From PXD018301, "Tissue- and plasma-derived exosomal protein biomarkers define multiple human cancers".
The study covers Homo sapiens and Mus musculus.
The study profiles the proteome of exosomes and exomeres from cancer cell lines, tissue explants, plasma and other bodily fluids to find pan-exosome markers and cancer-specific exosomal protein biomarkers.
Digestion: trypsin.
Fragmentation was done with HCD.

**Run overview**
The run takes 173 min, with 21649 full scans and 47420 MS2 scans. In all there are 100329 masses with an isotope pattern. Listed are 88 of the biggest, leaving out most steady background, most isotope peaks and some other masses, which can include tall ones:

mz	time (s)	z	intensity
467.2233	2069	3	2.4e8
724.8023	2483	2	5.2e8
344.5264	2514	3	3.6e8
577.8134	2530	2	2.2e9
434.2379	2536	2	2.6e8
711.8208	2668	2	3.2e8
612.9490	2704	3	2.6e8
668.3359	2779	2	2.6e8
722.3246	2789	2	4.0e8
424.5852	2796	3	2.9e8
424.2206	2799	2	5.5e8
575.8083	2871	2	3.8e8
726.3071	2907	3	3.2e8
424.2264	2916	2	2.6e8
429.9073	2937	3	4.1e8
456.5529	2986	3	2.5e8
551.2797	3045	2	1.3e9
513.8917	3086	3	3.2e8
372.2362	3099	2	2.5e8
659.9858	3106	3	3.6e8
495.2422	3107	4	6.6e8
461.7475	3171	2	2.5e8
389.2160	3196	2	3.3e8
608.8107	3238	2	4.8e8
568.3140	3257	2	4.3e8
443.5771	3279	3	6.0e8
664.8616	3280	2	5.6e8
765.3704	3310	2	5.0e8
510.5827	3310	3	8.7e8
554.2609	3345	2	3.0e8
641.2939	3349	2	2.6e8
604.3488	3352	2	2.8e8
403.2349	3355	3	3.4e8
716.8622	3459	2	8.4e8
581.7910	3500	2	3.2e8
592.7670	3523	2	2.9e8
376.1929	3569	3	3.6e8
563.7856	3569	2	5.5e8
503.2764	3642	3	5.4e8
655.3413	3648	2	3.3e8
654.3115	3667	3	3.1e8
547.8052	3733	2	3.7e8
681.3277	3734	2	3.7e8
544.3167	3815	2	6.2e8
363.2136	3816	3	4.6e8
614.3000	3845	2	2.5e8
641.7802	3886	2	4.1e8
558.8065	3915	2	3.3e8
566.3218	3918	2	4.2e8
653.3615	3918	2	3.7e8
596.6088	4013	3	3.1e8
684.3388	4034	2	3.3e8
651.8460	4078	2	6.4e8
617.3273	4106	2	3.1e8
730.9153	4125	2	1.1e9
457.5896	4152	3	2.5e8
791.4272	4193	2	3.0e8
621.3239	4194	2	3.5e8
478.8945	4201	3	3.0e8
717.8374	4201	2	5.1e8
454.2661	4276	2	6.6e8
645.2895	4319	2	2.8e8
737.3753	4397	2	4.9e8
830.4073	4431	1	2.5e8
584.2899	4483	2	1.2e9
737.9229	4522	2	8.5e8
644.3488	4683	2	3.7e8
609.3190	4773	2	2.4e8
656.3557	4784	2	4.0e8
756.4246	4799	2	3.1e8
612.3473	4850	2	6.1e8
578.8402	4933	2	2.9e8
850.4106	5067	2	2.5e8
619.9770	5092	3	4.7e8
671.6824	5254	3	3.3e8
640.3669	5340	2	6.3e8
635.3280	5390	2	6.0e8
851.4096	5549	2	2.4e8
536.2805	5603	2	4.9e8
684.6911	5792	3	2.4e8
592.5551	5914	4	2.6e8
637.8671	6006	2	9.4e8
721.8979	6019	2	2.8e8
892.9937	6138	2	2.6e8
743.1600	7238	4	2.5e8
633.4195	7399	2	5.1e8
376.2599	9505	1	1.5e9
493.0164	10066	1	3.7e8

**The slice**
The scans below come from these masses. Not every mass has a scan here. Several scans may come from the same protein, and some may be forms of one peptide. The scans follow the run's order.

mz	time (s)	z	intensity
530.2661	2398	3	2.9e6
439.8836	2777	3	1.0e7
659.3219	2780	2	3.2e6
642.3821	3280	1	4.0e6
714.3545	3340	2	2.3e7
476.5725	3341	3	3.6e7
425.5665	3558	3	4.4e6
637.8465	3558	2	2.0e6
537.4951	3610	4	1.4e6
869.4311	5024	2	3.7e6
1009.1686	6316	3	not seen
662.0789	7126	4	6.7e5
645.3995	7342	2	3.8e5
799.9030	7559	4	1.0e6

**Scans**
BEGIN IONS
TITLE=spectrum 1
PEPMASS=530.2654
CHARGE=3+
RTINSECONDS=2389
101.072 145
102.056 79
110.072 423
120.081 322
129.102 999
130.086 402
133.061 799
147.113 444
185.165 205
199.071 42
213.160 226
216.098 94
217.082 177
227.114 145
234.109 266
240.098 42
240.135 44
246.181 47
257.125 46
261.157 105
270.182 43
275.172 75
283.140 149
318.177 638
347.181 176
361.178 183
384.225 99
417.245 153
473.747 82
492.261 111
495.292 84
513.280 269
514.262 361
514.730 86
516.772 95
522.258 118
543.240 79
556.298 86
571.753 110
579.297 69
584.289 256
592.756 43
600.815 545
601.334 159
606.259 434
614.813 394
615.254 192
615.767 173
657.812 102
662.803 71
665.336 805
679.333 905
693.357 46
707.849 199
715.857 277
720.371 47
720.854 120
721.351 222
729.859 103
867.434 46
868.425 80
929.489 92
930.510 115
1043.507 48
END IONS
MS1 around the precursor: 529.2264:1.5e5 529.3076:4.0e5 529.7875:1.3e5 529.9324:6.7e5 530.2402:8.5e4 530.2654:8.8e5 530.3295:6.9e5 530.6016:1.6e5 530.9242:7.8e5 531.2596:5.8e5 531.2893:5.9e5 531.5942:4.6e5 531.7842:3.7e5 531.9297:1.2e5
Top candidate: NRQGQHFC[+57.0215]GGSLVK with an M+1 precursor (0.99)
From: Hepatocyte growth factor-like protein (MST1, P26927)
Assigned peaks: 147.113 -> y1, 246.181 -> y2, 720.371 -> y7, 867.434 -> y8, 584.289 -> b5, 721.351 -> b6, 361.178 -> b6 2+, 868.425 -> b7, 514.730 -> b8 2+, 543.240 -> b9 2+, 571.753 -> b10 2+, 615.254 -> b11 2+, 129.102 -> y1-H2O, 130.086 -> y1-NH3, 606.259 -> b11-H2O 2+, 662.803 -> b12-H2O 2+, 556.298 -> a5, 693.357 -> a6, 101.072 -> imm. Q, 110.072 -> imm. H, 120.081 -> imm. F

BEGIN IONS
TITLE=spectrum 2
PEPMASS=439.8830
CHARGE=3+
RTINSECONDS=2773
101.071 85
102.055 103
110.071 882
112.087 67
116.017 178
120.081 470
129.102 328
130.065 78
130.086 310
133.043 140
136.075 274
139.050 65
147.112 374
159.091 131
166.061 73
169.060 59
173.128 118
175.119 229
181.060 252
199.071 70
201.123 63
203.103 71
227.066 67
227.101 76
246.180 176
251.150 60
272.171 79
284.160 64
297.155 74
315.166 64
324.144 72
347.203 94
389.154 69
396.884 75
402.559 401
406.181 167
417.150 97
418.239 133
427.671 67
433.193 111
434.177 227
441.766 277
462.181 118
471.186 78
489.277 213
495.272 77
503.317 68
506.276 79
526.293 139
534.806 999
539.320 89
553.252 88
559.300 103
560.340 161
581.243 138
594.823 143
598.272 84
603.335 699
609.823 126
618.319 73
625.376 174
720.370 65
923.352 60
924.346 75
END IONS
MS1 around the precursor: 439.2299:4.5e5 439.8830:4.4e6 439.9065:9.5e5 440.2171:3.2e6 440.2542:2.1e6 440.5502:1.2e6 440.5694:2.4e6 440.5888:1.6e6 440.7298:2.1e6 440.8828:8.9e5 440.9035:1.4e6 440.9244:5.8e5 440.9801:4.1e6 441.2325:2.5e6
Top candidate: QGQHFC[+57.0215]GGSLVK (0.90)
From: Hepatocyte growth factor-like protein (MST1, P26927)
Assigned peaks: 147.112 -> y1, 246.180 -> y2, 503.317 -> y5, 560.340 -> y6, 720.370 -> y7, 598.272 -> b5, 129.102 -> y1-H2O, 130.086 -> y1-NH3, 169.060 -> b2-NH3, 433.193 -> b4-H2O, 434.177 -> b4-NH3, 581.243 -> b5-NH3, 427.671 -> b8-H2O 2+, 471.186 -> b9-H2O 2+, 101.071 -> a1, 315.166 -> internal GGSL, 110.071 -> imm. H, 120.081 -> imm. F, 133.043 -> imm. C(cam)

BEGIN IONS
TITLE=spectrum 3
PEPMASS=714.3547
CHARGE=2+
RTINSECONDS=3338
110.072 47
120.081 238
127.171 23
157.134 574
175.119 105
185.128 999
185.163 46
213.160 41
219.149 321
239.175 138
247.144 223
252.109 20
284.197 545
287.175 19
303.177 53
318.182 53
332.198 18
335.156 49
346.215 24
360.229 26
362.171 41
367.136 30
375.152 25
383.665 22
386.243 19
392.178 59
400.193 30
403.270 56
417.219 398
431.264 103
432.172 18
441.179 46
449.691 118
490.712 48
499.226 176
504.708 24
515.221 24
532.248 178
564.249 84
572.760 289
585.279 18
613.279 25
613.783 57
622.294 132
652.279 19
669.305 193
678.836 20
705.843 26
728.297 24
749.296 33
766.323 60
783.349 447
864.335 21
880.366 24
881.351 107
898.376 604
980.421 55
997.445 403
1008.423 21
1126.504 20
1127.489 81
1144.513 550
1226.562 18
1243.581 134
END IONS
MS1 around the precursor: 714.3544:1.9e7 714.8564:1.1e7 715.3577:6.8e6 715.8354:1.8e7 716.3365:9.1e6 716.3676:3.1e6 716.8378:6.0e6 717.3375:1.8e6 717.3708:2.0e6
Top candidate: ALVFVDNHDNQR (0.99)
From: Alpha-amylase 2B (AMY2B, P19961) (or a close relative)
Assigned peaks: 175.119 -> y1, 303.177 -> y2, 417.219 -> y3, 532.248 -> y4, 669.305 -> y5, 783.349 -> y6, 392.178 -> y6 2+, 898.376 -> y7, 449.691 -> y7 2+, 997.445 -> y8, 499.226 -> y8 2+, 1144.513 -> y9, 572.760 -> y9 2+, 1243.581 -> y10, 622.294 -> y10 2+, 678.836 -> y11 2+, 185.128 -> b2, 284.197 -> b3, 431.264 -> b4, 400.193 -> y3-NH3, 515.221 -> y4-NH3, 652.279 -> y5-NH3, 766.323 -> y6-NH3, 383.665 -> y6-NH3 2+, 880.366 -> y7-H2O, 881.351 -> y7-NH3, 441.179 -> y7-NH3 2+, 980.421 -> y8-NH3, 490.712 -> y8-NH3 2+, 1126.504 -> y9-H2O, 1127.489 -> y9-NH3, 564.249 -> y9-NH3 2+, 1226.562 -> y10-NH3, 613.783 -> y10-NH3 2+, 157.134 -> a2, 403.270 -> a4, 705.843 -> parent-NH3 2+, 185.163 -> internal LV-CO, 213.160 -> internal LV, 219.149 -> internal VF-CO, 247.144 -> internal VF, 252.109 -> internal NH, 346.215 -> internal VFV, 360.229 -> internal LVF, 362.171 -> internal FVD, 367.136 -> internal DNH, 110.072 -> imm. H, 120.081 -> imm. F

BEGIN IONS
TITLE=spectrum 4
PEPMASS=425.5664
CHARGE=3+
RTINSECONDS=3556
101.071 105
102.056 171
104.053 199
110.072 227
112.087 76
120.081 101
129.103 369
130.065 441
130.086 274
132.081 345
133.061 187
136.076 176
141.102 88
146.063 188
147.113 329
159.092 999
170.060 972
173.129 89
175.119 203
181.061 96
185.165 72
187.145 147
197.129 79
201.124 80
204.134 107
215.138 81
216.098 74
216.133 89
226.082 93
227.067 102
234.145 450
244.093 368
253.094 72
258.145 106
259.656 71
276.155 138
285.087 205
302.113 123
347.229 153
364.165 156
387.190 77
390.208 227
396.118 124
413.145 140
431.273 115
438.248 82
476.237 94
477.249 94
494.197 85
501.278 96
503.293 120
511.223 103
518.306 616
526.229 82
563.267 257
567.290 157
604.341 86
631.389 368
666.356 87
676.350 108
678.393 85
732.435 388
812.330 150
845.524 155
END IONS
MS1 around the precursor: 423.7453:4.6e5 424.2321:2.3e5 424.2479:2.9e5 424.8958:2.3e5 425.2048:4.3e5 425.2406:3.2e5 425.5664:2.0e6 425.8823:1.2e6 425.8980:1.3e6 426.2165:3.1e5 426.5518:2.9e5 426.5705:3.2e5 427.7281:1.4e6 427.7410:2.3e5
Top candidate: WDQLTLSQRK (0.99)
From: Metalloproteinase inhibitor 3 (TIMP3, P35625)
Assigned peaks: 147.113 -> y1, 431.273 -> y3, 518.306 -> y4, 259.656 -> y4 2+, 631.389 -> y5, 732.435 -> y6, 845.524 -> y7, 302.113 -> b2, 129.103 -> y1-H2O, 130.086 -> y1-NH3, 501.278 -> y4-NH3, 413.145 -> b3-NH3, 526.229 -> b4-NH3, 101.071 -> imm. Q, 112.087 -> imm. R-NH3, 159.092 -> imm. W

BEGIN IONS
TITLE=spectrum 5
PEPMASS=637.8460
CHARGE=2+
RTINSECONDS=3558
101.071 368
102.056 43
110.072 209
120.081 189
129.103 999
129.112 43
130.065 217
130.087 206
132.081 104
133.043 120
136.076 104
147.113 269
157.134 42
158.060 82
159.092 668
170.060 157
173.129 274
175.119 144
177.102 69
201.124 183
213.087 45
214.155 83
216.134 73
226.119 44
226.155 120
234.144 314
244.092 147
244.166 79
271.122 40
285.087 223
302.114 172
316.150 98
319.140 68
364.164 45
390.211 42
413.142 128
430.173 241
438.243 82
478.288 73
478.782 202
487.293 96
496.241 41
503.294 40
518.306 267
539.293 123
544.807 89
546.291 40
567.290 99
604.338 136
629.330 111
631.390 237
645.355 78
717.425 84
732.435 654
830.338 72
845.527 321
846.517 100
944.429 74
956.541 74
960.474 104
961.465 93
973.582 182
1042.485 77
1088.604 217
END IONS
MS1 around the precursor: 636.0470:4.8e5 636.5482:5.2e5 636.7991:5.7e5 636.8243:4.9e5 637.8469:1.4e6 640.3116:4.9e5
The same neutral mass as scan 4, in a different charge state and at about the same time. Recurring here: that scan's b2, y1, y4, y5, y6 and y7.
Top candidate: WDQLTLSQRK (0.99)
From: Metalloproteinase inhibitor 3 (TIMP3, P35625)
Assigned peaks: 147.113 -> y1, 518.306 -> y4, 631.390 -> y5, 732.435 -> y6, 845.527 -> y7, 973.582 -> y8, 487.293 -> y8 2+, 1088.604 -> y9, 544.807 -> y9 2+, 302.114 -> b2, 430.173 -> b3, 129.103 -> y1-H2O, 130.087 -> y1-NH3, 478.288 -> y8-H2O 2+, 478.782 -> y8-NH3 2+, 413.142 -> b3-NH3, 629.330 -> parent-NH3 2+, 173.129 -> internal LS-CO, 201.124 -> internal LS, 244.092 -> internal DQ, 101.071 -> imm. Q, 129.112 -> imm. R, 159.092 -> imm. W

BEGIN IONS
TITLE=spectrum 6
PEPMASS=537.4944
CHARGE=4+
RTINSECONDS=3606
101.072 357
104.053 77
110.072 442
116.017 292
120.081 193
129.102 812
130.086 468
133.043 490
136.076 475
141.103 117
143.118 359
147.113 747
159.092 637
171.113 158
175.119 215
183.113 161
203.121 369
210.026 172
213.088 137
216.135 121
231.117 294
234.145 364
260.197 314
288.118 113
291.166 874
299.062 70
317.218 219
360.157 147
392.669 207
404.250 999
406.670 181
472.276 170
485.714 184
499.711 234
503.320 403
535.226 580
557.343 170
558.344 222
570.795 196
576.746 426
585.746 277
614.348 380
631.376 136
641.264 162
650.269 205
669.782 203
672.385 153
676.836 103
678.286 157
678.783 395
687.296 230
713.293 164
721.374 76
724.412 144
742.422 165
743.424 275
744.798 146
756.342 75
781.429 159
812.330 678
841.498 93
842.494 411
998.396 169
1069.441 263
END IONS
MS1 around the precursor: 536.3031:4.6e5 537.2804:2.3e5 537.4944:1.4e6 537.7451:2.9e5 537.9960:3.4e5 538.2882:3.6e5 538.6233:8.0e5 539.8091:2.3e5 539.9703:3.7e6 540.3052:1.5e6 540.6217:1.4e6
Top candidate: SDSDRGGHWATEGC[+57.0215]QVLGSK (0.99)
From: Adhesion G protein-coupled receptor E5 (ADGRE5, P48960)
Assigned peaks: 147.113 -> y1, 234.145 -> y2, 291.166 -> y3, 404.250 -> y4, 503.320 -> y5, 631.376 -> y6, 812.330 -> b8, 406.670 -> b8 2+, 998.396 -> b9, 499.711 -> b9 2+, 1069.441 -> b10, 535.226 -> b10 2+, 585.746 -> b11 2+, 650.269 -> b12 2+, 678.783 -> b13 2+, 129.102 -> y1-H2O, 130.086 -> y1-NH3, 216.135 -> y2-H2O, 614.348 -> y6-NH3, 576.746 -> b11-H2O 2+, 641.264 -> b12-H2O 2+, 669.782 -> b13-H2O 2+, 143.118 -> internal LG-CO, 171.113 -> internal LG, 288.118 -> internal TEG, 101.072 -> imm. Q, 110.072 -> imm. H, 133.043 -> imm. C(cam), 159.092 -> imm. W

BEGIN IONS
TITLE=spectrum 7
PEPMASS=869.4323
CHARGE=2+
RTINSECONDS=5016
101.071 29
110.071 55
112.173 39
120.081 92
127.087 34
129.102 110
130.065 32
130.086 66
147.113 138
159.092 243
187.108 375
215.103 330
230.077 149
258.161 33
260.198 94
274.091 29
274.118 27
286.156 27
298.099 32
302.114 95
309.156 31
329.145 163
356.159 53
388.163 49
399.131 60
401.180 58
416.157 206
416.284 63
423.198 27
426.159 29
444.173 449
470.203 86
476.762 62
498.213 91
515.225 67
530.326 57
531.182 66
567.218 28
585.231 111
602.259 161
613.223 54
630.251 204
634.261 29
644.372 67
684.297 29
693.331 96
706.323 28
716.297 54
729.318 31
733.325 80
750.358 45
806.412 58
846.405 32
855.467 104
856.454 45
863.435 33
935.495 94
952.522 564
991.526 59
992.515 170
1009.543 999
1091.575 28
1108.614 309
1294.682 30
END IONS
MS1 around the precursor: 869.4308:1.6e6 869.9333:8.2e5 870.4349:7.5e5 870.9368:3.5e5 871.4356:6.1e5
Top candidate: DVNDWVGPPNNNGVIK (0.99)
From: Alpha-amylase 2B (AMY2B, P19961) (or a close relative)
Assigned peaks: 147.113 -> y1, 260.198 -> y2, 416.284 -> y4, 530.326 -> y5, 644.372 -> y6, 855.467 -> y8, 952.522 -> y9, 476.762 -> y9 2+, 1009.543 -> y10, 1108.614 -> y11, 1294.682 -> y12, 215.103 -> b2, 329.145 -> b3, 444.173 -> b4, 630.251 -> b5, 729.318 -> b6, 129.102 -> y1-H2O, 130.086 -> y1-NH3, 935.495 -> y9-NH3, 992.515 -> y10-NH3, 1091.575 -> y11-NH3, 426.159 -> b4-H2O, 613.223 -> b5-NH3, 187.108 -> a2, 602.259 -> a5, 230.077 -> internal ND, 258.161 -> internal WV-CO, 274.118 -> internal DW-CO, 286.156 -> internal WV, 302.114 -> internal DW, 309.156 -> internal PPN, 401.180 -> internal DWV, 416.157 -> internal NDW, 423.198 -> internal PPNN, 515.225 -> internal VNDW, 159.092 -> imm. W

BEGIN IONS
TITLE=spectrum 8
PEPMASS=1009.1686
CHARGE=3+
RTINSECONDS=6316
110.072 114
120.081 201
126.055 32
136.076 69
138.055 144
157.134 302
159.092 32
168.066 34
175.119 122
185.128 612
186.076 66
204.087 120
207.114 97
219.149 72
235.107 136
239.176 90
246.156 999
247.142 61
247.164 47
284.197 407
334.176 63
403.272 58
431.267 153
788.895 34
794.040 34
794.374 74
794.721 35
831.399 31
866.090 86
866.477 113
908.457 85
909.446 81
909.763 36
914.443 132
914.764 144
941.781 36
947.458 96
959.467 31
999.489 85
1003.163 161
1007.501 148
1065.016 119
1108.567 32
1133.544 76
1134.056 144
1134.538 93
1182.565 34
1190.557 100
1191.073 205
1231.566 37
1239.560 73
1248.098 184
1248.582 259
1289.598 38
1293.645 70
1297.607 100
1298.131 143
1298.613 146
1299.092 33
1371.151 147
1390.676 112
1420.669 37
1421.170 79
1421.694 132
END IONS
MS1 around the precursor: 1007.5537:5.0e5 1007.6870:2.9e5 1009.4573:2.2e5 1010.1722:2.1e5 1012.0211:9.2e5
Top candidate: ALVFVDNHDNQRGHGAGGASILTFWDAR with an M+1 precursor (0.99)
From: Alpha-amylase 2B (AMY2B, P19961) (or a close relative)
Assigned peaks: 175.119 -> y1, 246.156 -> y2, 908.457 -> y7, 1108.567 -> y9, 1293.645 -> y12, 1421.694 -> y14, 1007.501 -> y19 2+, 1065.016 -> y20 2+, 1133.544 -> y21 2+, 1190.557 -> y22 2+, 1248.098 -> y23 2+, 1297.607 -> y24 2+, 1371.151 -> y25 2+, 1420.669 -> y26 2+, 947.458 -> y26 3+, 185.128 -> b2, 284.197 -> b3, 431.267 -> b4, 1239.560 -> y23-NH3 2+, 914.443 -> b18-H2O 2+, 157.134 -> a2, 403.272 -> a4, 1003.163 -> parent-NH3 3+, 219.149 -> internal VF-CO, 247.142 -> internal VF, 110.072 -> imm. H, 120.081 -> imm. F, 159.092 -> imm. W, 1421.170 -> y26 2+ M+1

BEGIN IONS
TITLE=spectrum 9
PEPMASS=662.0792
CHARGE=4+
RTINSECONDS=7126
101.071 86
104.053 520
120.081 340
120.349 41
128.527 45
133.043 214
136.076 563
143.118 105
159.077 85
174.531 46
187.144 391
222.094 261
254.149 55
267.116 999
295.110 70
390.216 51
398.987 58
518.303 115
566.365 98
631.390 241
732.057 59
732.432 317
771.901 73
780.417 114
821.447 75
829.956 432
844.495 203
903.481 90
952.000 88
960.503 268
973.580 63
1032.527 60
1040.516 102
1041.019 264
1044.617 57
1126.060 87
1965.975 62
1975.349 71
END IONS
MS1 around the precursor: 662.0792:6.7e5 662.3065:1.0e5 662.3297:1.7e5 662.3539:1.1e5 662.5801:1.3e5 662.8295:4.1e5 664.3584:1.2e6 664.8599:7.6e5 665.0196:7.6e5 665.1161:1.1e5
Compared with scan 5, this peptide measures about 1370.61 Da heavier. Shared peaks include that scan's y4, y5, y6 and y8.
Top candidate: MYTGLC[+57.0215]NFVERWDQLTLSQRK (0.99)
From: Metalloproteinase inhibitor 3 (TIMP3, P35625)
Assigned peaks: 518.303 -> y4, 631.390 -> y5, 732.432 -> y6, 973.580 -> y8, 780.417 -> y12 2+, 829.956 -> y13 2+, 903.481 -> y14 2+, 960.503 -> y15 2+, 1040.516 -> y16 2+, 295.110 -> b2, 771.901 -> y12-NH3 2+, 952.000 -> y15-NH3 2+, 267.116 -> a2, 159.077 -> internal TG, 101.071 -> imm. Q, 104.053 -> imm. M, 120.081 -> imm. F, 133.043 -> imm. C(cam), 136.076 -> imm. Y

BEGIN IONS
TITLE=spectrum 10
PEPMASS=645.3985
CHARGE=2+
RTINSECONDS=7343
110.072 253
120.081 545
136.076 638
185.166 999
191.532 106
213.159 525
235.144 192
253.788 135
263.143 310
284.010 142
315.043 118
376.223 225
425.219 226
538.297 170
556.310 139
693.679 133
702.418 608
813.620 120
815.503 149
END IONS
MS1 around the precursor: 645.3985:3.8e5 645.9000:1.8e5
Top candidate: VIYVLPMLTIK (0.90)
From: Leucine--tRNA ligase, cytoplasmic (LARS1, Q9P2J5)
Assigned peaks: 702.418 -> y6, 815.503 -> y7, 213.159 -> b2, 376.223 -> b3, 185.166 -> a2, 136.076 -> imm. Y

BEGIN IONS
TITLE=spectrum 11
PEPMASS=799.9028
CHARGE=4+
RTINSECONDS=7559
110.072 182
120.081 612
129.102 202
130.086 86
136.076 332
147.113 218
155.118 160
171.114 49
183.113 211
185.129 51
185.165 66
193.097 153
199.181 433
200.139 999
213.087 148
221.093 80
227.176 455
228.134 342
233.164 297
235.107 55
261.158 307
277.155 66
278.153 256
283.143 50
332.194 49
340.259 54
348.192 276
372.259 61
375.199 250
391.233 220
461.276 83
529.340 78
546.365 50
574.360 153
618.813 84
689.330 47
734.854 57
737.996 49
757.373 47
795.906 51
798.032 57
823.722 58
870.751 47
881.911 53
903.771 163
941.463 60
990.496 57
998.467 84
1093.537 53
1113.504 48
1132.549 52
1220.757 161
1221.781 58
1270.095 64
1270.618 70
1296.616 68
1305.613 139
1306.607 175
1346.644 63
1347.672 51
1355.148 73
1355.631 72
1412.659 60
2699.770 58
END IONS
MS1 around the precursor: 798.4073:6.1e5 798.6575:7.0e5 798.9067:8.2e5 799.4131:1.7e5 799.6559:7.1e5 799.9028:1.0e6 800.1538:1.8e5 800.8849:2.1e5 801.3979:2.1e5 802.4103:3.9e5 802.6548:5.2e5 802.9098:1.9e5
Top candidate: NIFLVAATLRPETMFGQ[+0.9840]TNC[+57.0215]WVRPDMK (0.60); or NIFLVAATLRPETMFGQTN[+0.9840]C[+57.0215]WVRPDMK (0.10)
From: Leucine--tRNA ligase, cytoplasmic (LARS1, Q9P2J5), if the peptide is right
Assigned peaks (top candidate): 147.113 -> y1, 278.153 -> y2, 1306.607 -> y10, 1270.095 -> y21 2+, 1305.613 -> y22 2+, 870.751 -> y22 3+, 1355.148 -> y23 2+, 903.771 -> y23 3+, 941.463 -> y24 3+, 990.496 -> y25 3+, 228.134 -> b2, 375.199 -> b3, 129.102 -> y1-H2O, 130.086 -> y1-NH3, 1296.616 -> y22-H2O 2+, 1346.644 -> y23-NH3 2+, 200.139 -> a2, 120.081 -> imm. F

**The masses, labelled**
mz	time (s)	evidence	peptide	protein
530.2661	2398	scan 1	NRQGQHFC[+57.0215]GGSLVK with an M+1 precursor	MST1
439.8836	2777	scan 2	QGQHFC[+57.0215]GGSLVK	MST1
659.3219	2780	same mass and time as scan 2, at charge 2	QGQHFC[+57.0215]GGSLVK	MST1
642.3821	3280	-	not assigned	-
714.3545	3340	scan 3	ALVFVDNHDNQR	AMY2B (or a close relative)
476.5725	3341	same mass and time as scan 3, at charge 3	ALVFVDNHDNQR	AMY2B (or a close relative)
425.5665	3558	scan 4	WDQLTLSQRK	TIMP3
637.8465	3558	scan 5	WDQLTLSQRK	TIMP3
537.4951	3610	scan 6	SDSDRGGHWATEGC[+57.0215]QVLGSK	ADGRE5
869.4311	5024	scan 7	DVNDWVGPPNNNGVIK	AMY2B (or a close relative)
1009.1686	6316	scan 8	ALVFVDNHDNQRGHGAGGASILTFWDAR with an M+1 precursor	AMY2B (or a close relative)
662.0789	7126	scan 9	MYTGLC[+57.0215]NFVERWDQLTLSQRK	TIMP3
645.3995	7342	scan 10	VIYVLPMLTIK	LARS1
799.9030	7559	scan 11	NIFLVAATLRPETMFGQ[+0.9840]TNC[+57.0215]WVRPDMK (uncertain)	LARS1, if the peptide is right

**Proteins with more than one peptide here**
- Scans 1 and 2: 2 peptides of Hepatocyte growth factor-like protein (MST1, P26927). These scans cover residues 500-513 of its 711 residues.
- Scans 3, 7 and 8: 3 peptides of Alpha-amylase 2B (AMY2B, P19961). These scans cover residues 307-334 and 368-383 of its 511 residues. Each could also come from a close relative.
- Scans 4, 5 and 9: 2 peptides of Metalloproteinase inhibitor 3 (TIMP3, P35625). These scans cover residues 113-133 of its 211 residues.